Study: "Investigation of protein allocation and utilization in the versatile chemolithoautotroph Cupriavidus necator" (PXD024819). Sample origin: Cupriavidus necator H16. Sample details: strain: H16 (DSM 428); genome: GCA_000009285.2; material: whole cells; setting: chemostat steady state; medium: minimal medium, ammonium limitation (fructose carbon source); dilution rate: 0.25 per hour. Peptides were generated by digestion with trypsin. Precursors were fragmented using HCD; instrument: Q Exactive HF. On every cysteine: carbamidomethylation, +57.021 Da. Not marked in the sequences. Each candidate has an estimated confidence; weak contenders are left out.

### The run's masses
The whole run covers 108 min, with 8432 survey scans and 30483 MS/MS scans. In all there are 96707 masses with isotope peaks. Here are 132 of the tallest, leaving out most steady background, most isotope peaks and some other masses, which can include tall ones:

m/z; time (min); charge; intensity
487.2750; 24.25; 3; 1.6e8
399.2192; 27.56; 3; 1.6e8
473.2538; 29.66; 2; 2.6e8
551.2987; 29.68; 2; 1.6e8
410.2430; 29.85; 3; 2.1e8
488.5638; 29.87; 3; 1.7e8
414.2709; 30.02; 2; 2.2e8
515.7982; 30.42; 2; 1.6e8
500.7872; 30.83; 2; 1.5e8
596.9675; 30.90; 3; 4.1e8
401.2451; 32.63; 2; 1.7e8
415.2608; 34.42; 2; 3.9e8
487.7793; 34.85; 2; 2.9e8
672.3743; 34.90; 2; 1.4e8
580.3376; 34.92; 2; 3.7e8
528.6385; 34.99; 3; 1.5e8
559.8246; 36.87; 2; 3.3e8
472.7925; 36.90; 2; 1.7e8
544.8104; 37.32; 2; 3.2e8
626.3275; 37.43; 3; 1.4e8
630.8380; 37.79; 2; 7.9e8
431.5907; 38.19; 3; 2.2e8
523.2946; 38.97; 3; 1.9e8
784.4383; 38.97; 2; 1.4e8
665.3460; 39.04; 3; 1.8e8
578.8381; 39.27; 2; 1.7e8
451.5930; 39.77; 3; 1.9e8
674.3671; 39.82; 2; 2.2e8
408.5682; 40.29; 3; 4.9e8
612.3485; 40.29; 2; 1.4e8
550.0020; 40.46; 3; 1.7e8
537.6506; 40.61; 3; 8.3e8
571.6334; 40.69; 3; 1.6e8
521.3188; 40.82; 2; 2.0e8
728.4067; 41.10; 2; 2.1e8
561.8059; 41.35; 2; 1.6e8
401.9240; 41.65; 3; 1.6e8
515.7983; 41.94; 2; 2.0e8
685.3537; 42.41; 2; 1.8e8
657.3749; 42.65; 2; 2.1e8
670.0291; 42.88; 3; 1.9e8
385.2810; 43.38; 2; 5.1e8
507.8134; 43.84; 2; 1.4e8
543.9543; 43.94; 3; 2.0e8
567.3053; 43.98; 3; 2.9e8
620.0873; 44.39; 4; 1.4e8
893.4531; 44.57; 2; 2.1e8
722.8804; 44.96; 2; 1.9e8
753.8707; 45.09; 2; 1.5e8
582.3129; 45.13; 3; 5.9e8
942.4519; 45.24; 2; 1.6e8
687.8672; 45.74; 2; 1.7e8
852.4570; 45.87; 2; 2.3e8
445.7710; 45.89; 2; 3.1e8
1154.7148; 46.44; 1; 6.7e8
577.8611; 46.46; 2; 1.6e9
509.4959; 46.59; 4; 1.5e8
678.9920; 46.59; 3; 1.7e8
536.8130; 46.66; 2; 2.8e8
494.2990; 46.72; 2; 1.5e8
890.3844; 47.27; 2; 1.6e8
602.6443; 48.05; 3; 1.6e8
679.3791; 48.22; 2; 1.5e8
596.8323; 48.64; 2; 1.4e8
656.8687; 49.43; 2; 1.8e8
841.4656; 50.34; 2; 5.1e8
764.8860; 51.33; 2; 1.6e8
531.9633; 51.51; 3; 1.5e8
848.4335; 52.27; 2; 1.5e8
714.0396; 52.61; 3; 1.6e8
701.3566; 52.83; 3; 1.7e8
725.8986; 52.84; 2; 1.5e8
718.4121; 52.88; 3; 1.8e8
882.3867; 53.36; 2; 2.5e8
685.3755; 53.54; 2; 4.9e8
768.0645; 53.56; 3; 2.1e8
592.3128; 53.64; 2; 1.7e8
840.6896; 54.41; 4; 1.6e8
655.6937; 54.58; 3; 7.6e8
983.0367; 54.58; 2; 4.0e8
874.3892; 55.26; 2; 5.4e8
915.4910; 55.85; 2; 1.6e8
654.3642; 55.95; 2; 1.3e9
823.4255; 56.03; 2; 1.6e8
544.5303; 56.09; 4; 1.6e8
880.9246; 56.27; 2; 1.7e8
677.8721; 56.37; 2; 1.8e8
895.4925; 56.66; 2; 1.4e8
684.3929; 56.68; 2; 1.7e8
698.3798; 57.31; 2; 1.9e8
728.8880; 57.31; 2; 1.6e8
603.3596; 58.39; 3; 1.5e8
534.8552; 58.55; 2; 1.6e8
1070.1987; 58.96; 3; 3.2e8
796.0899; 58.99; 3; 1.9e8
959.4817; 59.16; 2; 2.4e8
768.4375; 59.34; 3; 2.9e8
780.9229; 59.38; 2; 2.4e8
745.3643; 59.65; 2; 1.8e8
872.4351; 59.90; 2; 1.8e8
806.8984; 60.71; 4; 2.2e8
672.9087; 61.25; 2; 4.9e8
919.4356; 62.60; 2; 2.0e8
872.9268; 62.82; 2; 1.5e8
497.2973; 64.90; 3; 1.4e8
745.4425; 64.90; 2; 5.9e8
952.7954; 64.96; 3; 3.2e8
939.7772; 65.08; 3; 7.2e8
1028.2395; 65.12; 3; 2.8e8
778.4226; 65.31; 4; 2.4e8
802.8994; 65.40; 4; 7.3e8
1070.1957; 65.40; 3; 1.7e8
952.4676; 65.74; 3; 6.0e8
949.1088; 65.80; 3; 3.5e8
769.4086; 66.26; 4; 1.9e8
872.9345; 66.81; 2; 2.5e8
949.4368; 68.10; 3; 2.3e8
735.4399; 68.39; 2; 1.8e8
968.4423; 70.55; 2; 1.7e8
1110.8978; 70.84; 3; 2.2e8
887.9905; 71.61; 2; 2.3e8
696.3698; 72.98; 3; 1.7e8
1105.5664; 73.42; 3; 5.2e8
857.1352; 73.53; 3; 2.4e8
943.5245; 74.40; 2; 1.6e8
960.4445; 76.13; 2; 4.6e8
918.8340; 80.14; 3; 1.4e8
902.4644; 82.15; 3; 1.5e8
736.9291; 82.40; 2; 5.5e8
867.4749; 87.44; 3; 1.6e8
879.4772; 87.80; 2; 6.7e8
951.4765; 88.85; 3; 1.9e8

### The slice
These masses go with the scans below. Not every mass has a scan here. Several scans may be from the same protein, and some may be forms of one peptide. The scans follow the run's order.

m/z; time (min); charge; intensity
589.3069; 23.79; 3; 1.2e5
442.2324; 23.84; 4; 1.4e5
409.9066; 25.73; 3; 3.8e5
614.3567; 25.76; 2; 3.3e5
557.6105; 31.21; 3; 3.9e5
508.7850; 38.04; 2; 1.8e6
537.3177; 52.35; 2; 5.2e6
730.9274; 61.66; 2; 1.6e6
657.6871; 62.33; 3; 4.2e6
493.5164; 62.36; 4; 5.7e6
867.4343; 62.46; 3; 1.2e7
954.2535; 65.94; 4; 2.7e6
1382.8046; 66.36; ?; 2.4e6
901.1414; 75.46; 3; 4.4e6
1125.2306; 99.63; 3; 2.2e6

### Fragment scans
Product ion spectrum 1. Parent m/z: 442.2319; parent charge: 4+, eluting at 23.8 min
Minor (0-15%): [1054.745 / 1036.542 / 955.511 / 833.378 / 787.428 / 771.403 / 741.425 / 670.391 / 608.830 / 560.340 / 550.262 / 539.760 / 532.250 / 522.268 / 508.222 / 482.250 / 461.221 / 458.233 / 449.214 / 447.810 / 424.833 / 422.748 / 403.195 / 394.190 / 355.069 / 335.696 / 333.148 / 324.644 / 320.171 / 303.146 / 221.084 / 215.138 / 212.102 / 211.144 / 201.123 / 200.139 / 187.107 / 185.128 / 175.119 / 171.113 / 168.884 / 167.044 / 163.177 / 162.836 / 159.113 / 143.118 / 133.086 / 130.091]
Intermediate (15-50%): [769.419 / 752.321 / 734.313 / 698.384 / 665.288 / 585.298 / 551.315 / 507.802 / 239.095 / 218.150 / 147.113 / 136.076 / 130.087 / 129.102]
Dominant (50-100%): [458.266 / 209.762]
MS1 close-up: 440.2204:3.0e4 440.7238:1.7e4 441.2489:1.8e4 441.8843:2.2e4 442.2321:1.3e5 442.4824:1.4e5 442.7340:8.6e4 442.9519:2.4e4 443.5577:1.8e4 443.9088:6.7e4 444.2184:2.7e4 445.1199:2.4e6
Interpreted peaks: 129.102 (y1-H2O); 130.087 (y1-NH3); 136.076 (immonium Y); 143.118 (int. VA-CO); 147.113 (y1); 159.113 (int. SV-CO); 171.113 (int. VA); 185.128 (int. LA); 187.107 (int. SV); 200.139 (y2-H2O); 201.123 (y2-NH3); 218.150 (y2); 303.146 (b2-NH3); 320.171 (b2); 333.148 (b5^2+); 422.748 (y7^2+); 449.214 (b3); 458.266 (y8^2+); 507.802 (y9^2+); 522.268 (a4); 532.250 (b4-H2O); 550.262 (b4); 551.315 (y10^2+); 608.830 (y11^2+); 665.288 (b5); 734.313 (b6-H2O); 752.321 (b6); 833.378 (b7-H2O)
Assignment: YRETDSVAVREELAK (prob. 99%)
Source protein: UvrABC system protein A (uvrA1, Q0KEM1)

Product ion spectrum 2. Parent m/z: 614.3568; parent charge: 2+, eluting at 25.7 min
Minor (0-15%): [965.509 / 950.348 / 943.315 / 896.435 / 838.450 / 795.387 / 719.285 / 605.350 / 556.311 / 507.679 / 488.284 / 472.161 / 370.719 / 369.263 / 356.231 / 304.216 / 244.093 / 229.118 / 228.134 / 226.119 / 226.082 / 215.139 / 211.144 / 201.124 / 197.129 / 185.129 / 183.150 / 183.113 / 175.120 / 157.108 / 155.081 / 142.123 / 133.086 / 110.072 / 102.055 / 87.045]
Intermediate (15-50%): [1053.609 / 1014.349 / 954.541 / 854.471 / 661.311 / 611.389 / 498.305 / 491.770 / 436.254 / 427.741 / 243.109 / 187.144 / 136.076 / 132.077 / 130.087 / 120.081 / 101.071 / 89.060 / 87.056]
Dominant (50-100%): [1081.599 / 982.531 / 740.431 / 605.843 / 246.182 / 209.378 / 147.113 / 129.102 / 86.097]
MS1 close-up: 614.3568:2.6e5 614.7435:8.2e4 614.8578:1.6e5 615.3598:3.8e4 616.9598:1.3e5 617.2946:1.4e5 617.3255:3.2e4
Interpreted peaks: 86.097 (immonium L/I); 87.056 (immonium N); 101.071 (immonium Q); 102.055 (immonium E); 129.102 (y1-H2O); 130.087 (y1-NH3); 147.113 (y1); 201.124 (int. VE-CO); 226.082 (int. EN-H2O); 228.134 (int. QV); 229.118 (int. VE); 243.109 (int. NQ); 244.093 (int. EN); 246.182 (y2); 356.231 (y3-H2O); 369.263 (b3); 370.719 (b6^2+); 427.741 (b7^2+); 488.284 (y4); 491.770 (b8^2+); 498.305 (b4); 605.350 (p-H2O^2+); 605.843 (p-NH3^2+); 611.389 (b5); 740.431 (b6); 854.471 (b7); 954.541 (a8); 965.509 (b8-NH3); 982.531 (b8); 1053.609 (a9); 1081.599 (b9)
Assignment: RLVELENQVK (prob. 99%)
Source protein: PAS sensor domain-containing protein (H16_B1710, Q0K0H9)

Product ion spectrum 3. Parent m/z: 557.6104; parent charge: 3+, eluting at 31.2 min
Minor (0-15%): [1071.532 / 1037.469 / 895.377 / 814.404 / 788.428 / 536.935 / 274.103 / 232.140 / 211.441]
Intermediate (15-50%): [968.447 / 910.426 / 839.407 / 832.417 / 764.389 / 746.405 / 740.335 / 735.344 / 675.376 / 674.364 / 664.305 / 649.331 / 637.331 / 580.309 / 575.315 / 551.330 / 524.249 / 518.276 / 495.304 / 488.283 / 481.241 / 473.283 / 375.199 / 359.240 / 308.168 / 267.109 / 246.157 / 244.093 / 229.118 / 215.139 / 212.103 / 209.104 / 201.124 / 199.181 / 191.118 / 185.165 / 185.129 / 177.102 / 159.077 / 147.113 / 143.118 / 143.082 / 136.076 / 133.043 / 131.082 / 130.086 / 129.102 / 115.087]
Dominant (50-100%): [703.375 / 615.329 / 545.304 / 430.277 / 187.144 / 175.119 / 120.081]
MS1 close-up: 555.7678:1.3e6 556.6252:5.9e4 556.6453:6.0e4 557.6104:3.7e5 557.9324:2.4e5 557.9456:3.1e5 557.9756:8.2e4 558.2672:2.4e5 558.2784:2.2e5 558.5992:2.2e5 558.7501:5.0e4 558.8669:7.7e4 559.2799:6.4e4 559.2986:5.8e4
Interpreted peaks: 133.043 (immonium C(cam)); 175.119 (y1); 187.144 (a2); 215.139 (b2); 246.157 (y2); 274.103 (int. SAD); 359.240 (y3); 430.277 (y4); 481.241 (b4); 545.304 (y5); 580.309 (b5); 703.375 (y7); 740.335 (b6); 814.404 (y8-H2O); 832.417 (y8); 839.407 (b7); 968.447 (b8); 1037.469 (b9-H2O)
Assignment: TIEHVCVESADALAR (prob. 99%)
Source protein: PHA-granule associated protein 4 (H16_A1684, Q0KB08)

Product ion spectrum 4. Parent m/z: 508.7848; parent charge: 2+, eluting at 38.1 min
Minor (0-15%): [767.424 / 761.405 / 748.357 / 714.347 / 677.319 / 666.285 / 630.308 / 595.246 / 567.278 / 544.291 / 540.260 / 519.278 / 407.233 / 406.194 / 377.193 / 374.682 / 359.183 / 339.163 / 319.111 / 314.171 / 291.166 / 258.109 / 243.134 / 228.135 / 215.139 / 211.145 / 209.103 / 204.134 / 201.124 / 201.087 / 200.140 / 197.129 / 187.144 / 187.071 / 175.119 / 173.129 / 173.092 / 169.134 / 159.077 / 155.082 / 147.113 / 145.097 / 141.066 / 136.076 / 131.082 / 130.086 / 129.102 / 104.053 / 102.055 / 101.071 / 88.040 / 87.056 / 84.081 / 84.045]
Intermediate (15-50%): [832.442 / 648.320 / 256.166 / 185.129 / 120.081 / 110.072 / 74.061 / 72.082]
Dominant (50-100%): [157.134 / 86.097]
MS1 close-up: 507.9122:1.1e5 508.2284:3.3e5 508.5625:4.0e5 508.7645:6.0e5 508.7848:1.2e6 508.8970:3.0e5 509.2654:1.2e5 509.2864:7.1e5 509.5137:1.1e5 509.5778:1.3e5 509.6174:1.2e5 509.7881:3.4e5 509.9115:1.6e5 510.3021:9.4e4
Interpreted peaks: 84.045 (immonium E-H2O); 84.081 (immonium K-NH3); 86.097 (immonium L/I); 88.040 (immonium D); 102.055 (immonium E); 129.102 (y1-H2O); 130.086 (y1-NH3); 147.113 (y1); 157.134 (a2); 185.129 (b2); 204.134 (y2); 215.139 (int. LE-CO); 243.134 (int. LE); 256.166 (b3); 291.166 (y3); 314.171 (int. ALE); 406.194 (y4); 519.278 (y5); 630.308 (y6-H2O); 648.320 (y6); 761.405 (y7); 832.442 (y8)
Assignment: ALALELDSGK (prob. 99%)
Source protein: UvrABC system protein A (uvrA1, Q0KEM1)
Probable co-eluting peptide: HNLDDAIAHFSMR, charge 3, m/z 509.58; its peaks: 175.119 (y1); 540.260 (y4); 595.246 (b5); 666.285 (b6); 677.319 (y5); 748.357 (y6)

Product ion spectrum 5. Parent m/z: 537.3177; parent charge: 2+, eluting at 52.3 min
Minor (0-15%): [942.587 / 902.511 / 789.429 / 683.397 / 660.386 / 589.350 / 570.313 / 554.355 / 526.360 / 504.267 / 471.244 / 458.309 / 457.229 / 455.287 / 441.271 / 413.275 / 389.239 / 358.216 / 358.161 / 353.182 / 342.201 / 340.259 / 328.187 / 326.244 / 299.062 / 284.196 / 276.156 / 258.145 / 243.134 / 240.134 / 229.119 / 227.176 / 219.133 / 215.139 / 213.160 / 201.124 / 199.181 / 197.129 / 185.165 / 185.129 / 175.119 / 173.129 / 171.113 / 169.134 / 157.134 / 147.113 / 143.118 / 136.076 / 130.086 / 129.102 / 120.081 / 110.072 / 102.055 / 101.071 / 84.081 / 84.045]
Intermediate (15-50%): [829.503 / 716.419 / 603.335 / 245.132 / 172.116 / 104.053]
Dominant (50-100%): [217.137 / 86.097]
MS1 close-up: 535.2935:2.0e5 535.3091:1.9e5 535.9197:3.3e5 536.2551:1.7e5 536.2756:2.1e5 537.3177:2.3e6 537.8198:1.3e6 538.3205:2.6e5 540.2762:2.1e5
Interpreted peaks: 84.045 (immonium E-H2O); 84.081 (immonium K-NH3); 86.097 (immonium L/I); 102.055 (immonium E); 104.053 (immonium M); 129.102 (y1-H2O); 130.086 (y1-NH3); 147.113 (y1); 185.165 (int. LV-CO); 199.181 (int. LI-CO); 201.124 (int. DI-CO); 213.160 (int. LV); 215.139 (int. IE-CO); 217.137 (a2); 227.176 (int. LI); 229.119 (int. DI); 243.134 (int. IE); 245.132 (b2); 258.145 (y2-H2O); 276.156 (y2); 326.244 (int. ILV); 328.187 (int. LVD); 340.259 (int. LIL); 358.161 (int. DIE); 358.216 (b3); 389.239 (y3); 441.271 (int. ILVD); 457.229 (int. VDIE); 504.267 (y4); 603.335 (y5); 716.419 (y6); 829.503 (y7); 942.587 (y8)
Assignment: MLILVDIEK (prob. 99%)
Source protein: Chemotaxis protein CheW (cheW3, Q0K4P2)

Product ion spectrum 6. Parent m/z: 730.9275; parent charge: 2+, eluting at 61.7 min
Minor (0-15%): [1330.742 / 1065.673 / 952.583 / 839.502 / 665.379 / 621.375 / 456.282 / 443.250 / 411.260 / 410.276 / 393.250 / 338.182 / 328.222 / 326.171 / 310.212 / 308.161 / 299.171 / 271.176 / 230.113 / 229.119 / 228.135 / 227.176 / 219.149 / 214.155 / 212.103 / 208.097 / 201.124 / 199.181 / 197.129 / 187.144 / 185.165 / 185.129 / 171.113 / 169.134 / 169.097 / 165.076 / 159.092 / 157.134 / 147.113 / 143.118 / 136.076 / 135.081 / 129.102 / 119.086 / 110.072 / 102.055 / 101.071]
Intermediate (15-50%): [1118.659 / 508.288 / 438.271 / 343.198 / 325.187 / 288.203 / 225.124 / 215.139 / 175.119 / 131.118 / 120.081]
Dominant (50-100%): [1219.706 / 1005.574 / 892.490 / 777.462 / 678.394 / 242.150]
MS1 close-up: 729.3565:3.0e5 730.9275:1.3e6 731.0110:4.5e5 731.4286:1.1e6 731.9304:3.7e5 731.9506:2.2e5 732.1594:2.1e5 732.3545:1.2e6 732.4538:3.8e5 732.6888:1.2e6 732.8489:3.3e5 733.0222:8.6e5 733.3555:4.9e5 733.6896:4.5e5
Interpreted peaks: 101.071 (immonium Q); 136.076 (immonium Y); 143.118 (int. GL-CO); 171.113 (int. GL); 175.119 (y1); 187.144 (int. TL-CO); 197.129 (int. TL-H2O); 199.181 (int. LL-CO); 201.124 (int. LD-CO); 212.103 (int. QT-H2O); 214.155 (a2); 215.139 (int. TL); 225.124 (b2-NH3); 227.176 (int. LL); 228.135 (int. GLG); 229.119 (int. LD); 230.113 (int. QT); 242.150 (b2); 271.176 (y2-NH3); 288.203 (y2); 310.212 (int. TLL-H2O); 325.187 (b3-H2O); 326.171 (b3-NH3); 328.222 (int. TLL); 343.198 (b3); 438.271 (b4-H2O); 443.250 (int. TLLD); 456.282 (b4); 508.288 (y4); 621.375 (y5); 665.379 (y12-H2O^2+); 678.394 (y6); 777.462 (y7); 892.490 (y8); 1005.574 (y9); 1118.659 (y10); 1219.706 (y11); 1330.742 (y12-NH3)
Assignment: LQTLLDVGLGYIR (prob. 99%)
Source protein: UvrABC system protein A (uvrA1, Q0KEM1)

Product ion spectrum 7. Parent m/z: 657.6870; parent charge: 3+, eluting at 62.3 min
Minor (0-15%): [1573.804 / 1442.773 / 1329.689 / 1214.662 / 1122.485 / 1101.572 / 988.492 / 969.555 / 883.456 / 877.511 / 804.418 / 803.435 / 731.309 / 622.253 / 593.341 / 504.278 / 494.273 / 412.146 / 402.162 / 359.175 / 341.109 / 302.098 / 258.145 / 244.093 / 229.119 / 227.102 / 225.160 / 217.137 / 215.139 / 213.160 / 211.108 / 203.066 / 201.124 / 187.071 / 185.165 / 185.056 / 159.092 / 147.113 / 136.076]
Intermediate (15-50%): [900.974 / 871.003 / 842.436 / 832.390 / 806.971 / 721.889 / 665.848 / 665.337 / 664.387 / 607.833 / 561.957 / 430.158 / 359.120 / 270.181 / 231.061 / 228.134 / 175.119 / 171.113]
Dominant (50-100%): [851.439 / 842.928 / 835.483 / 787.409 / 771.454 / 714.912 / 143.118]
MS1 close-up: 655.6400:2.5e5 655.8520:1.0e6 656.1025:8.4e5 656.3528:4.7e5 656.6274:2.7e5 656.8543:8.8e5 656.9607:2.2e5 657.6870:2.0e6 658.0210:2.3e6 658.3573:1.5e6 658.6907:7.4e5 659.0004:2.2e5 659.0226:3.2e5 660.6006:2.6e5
Interpreted peaks: 175.119 (y1); 203.066 (a2); 231.061 (b2); 244.093 (int. DAG); 270.181 (int. GIV); 302.098 (b3); 341.109 (b4-H2O); 359.120 (b4); 402.162 (a5); 412.146 (b5-H2O); 430.158 (b5); 504.278 (y4); 664.387 (y12^2+); 714.912 (y13^2+); 771.454 (y14^2+); 806.971 (y15^2+); 835.483 (y16^2+); 871.003 (y17^2+); 969.555 (y8-H2O)
Assignment: DDAGAITGIVAVIRDETVR (prob. 90%)
Source protein: PAS sensor domain-containing protein (H16_B1710, Q0K0H9)

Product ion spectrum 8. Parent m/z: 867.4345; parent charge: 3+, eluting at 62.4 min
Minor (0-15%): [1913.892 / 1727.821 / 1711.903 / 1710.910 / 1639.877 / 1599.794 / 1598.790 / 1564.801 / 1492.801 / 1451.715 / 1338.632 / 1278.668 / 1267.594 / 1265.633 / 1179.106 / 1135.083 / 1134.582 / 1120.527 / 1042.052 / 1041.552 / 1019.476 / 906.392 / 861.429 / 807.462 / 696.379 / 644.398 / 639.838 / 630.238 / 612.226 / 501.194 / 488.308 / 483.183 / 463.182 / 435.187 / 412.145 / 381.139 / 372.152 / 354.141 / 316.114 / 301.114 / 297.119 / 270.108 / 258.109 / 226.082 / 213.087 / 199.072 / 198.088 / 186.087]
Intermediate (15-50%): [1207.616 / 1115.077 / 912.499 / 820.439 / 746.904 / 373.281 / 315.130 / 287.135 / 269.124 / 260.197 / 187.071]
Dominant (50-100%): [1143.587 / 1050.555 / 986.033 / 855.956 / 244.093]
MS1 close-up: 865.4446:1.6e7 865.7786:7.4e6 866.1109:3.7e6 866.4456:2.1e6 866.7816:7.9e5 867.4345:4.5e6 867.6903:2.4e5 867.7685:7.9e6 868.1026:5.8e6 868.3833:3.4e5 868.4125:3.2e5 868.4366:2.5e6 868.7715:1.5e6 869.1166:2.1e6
Interpreted peaks: 186.087 (int. GAG); 187.071 (b2); 226.082 (b3-H2O); 244.093 (b3); 258.109 (int. AGE); 260.197 (y2); 287.135 (a4); 297.119 (b4-H2O); 301.114 (int. DGAG); 315.130 (b4); 316.114 (int. GEE); 354.141 (b5-H2O); 372.152 (b5); 373.281 (y3); 435.187 (int. YGVD); 463.182 (int. GEEF); 483.183 (b6-H2O); 488.308 (y4); 501.194 (b6); 612.226 (b7-H2O); 630.238 (b7); 639.838 (y11^2+); 644.398 (y6); 696.379 (y12^2+); 746.904 (y13^2+); 807.462 (y7); 820.439 (y14^2+); 855.956 (y15^2+); 861.429 (p-H2O^3+); 912.499 (y16^2+); 986.033 (y17^2+); 1041.552 (y18-H2O^2+); 1042.052 (y18-H2O^2+ isotope); 1050.555 (y18^2+); 1115.077 (y19^2+); 1134.582 (y20-H2O^2+); 1135.083 (y20-NH3^2+); 1143.587 (y20^2+); 1179.106 (y21^2+); 1207.616 (y22^2+); 1278.668 (y11); 1492.801 (y13); 1639.877 (y14); 1710.910 (y15); 1711.903 (y15 isotope)
Assignment: ADGAGEEFLAFTLGREEYGVDILK (prob. 99%)
Source protein: Chemotaxis protein CheW (cheW3, Q0K4P2)

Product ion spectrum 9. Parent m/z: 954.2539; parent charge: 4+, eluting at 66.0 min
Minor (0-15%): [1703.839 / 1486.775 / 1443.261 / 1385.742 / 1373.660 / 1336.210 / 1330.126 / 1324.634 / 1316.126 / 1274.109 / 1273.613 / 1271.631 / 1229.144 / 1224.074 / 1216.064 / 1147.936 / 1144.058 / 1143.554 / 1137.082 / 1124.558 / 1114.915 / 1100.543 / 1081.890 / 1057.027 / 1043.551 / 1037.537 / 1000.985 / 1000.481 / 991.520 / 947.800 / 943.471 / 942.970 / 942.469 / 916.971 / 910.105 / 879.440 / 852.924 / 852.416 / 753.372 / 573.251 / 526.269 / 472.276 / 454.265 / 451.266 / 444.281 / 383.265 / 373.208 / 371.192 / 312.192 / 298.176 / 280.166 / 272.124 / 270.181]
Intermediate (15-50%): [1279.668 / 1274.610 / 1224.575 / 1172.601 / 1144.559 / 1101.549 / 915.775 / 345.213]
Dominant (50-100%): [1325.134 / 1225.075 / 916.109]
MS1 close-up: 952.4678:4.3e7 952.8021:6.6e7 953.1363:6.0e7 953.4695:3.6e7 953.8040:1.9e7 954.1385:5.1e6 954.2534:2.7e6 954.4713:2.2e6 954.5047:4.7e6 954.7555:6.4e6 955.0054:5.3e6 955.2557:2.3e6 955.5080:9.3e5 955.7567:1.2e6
Interpreted peaks: 270.181 (int. GIV); 272.124 (int. VDG); 345.213 (a4); 371.192 (int. EQI); 373.208 (b4); 444.281 (a5); 451.266 (y3); 454.265 (b5-H2O); 472.276 (b5); 753.372 (y13^2+); 852.416 (y15^2+); 852.924 (y15^2+ isotope); 991.520 (y27^3+); 1043.551 (y29^3+); 1081.890 (y30^3+); 1114.915 (y31^3+); 1124.558 (y10); 1137.082 (y20^2+); 1147.936 (y32^3+); 1172.601 (y21^2+); 1229.144 (y22^2+); 1271.631 (y11); 1279.668 (y23^2+); 1336.210 (y24^2+); 1385.742 (y25^2+); 1443.261 (y26^2+); 1486.775 (y27^2+); 1703.839 (y15)
Assignment: TTGIVVDGVSDVLTLAAEQIKPTPHFSGELATDYIR (prob. 99%)
Source protein: Chemotaxis protein CheW (cheW3, Q0K4P2)

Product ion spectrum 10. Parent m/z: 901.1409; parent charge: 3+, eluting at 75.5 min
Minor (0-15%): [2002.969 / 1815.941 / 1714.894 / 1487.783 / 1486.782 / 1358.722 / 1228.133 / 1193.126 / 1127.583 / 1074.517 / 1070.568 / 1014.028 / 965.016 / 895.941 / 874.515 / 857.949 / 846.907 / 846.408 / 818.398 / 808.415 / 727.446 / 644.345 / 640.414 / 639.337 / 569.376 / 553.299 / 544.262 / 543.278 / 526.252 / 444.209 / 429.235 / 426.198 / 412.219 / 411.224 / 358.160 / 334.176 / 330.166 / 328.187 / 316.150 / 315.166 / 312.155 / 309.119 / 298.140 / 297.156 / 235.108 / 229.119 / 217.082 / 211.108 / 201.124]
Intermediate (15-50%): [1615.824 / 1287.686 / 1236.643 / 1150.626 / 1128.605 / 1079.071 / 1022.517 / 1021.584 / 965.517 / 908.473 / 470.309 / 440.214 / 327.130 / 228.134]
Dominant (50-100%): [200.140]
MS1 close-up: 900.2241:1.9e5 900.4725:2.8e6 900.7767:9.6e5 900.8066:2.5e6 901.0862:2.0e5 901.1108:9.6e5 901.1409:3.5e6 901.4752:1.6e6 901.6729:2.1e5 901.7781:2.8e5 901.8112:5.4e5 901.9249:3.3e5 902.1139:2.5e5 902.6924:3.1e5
Interpreted peaks: 200.140 (a2); 201.124 (int. IS); 211.108 (b2-NH3); 217.082 (int. SE); 228.134 (b2); 229.119 (int. EV); 235.108 (int. FS); 297.156 (b3-H2O); 298.140 (b3-NH3); 312.155 (int. ISE-H2O); 315.166 (b3); 316.150 (int. SEV); 328.187 (int. VLD); 330.166 (int. ISE); 426.198 (b4-H2O); 429.235 (int. ISEV); 444.209 (b4); 470.309 (y4); 526.252 (b5-NH3); 543.278 (b5); 569.376 (y5); 639.337 (b6-NH3); 640.414 (y6); 644.345 (y11^2+); 727.446 (y7); 808.415 (y14^2+); 857.949 (y15^2+); 874.515 (y8); 908.473 (y16^2+); 965.016 (y17^2+); 965.517 (y17^2+ isotope); 1021.584 (y9); 1070.568 (y19-NH3^2+); 1079.071 (y19^2+); 1128.605 (y20^2+); 1150.626 (y10); 1193.126 (y21^2+); 1228.133 (y22-NH3^2+); 1236.643 (y22^2+); 1287.686 (y11); 1358.722 (y12); 1486.782 (y13); 1487.783 (y13 isotope); 1615.824 (y14); 1714.894 (y15); 1815.941 (y16)
Assignment: NISEVLDLTVEQAHEFFSAVPVVR as its M+2 isotope (prob. 99%)
Source protein: UvrABC system protein A (uvrA1, Q0KEM1)

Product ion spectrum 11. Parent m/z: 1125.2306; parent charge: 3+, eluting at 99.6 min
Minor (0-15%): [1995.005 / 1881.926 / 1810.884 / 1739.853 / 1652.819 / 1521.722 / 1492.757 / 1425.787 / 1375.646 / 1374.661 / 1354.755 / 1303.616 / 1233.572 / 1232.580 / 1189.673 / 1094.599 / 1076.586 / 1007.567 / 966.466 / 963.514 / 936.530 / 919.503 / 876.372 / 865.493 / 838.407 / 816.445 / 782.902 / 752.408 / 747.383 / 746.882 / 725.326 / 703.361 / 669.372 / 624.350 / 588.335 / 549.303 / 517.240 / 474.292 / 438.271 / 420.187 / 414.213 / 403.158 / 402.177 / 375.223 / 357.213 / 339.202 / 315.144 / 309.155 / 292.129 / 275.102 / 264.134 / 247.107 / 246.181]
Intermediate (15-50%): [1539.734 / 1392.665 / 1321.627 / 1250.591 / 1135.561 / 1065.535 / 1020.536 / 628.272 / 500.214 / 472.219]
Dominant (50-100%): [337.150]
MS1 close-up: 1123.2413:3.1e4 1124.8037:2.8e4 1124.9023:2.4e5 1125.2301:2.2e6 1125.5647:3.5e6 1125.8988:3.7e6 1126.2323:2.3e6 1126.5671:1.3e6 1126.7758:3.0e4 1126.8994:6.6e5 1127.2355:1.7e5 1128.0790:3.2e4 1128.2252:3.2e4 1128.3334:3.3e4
Interpreted peaks: nothing assigned
Assignment: no confident match

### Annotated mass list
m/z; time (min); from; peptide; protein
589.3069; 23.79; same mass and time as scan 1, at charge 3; YRETDSVAVREELAK; uvrA1
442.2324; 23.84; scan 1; YRETDSVAVREELAK; uvrA1
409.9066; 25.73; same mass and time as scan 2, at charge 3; RLVELENQVK; PAS sensor domain-containing protein (Q0K0H9)
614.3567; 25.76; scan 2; RLVELENQVK; PAS sensor domain-containing protein (Q0K0H9)
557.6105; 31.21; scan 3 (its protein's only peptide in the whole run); TIEHVCVESADALAR; PHA-granule associated protein 4 (Q0KB08) (rests on one peptide)
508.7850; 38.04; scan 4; ALALELDSGK; uvrA1
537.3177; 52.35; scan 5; MLILVDIEK; cheW3
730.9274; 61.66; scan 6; LQTLLDVGLGYIR; uvrA1
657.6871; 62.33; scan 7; DDAGAITGIVAVIRDETVR; PAS sensor domain-containing protein (Q0K0H9)
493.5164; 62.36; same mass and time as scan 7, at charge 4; DDAGAITGIVAVIRDETVR; PAS sensor domain-containing protein (Q0K0H9)
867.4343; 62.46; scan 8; ADGAGEEFLAFTLGREEYGVDILK; cheW3
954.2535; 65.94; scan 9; TTGIVVDGVSDVLTLAAEQIKPTPHFSGELATDYIR; cheW3
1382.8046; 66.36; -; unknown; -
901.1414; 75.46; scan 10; NISEVLDLTVEQAHEFFSAVPVVR as its M+2 isotope; uvrA1
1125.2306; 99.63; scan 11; unknown; -

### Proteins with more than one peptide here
- Scans 1, 4, 6 and 10: 4 peptides of UvrABC system protein A (uvrA1, Q0KEM1). These scans cover residues 242-251, 393-407, 795-818 and 821-833 of its 953 residues.
- Scans 2 and 7: 2 peptides of PAS sensor domain-containing protein (H16_B1710, Q0K0H9). These scans cover residues 105-123 and 133-142 of its 145 residues.
- Scans 5, 8 and 9: 3 peptides of Chemotaxis protein CheW (cheW3, Q0K4P2). These scans cover residues 7-30, 92-127 and 136-144 of its 158 residues.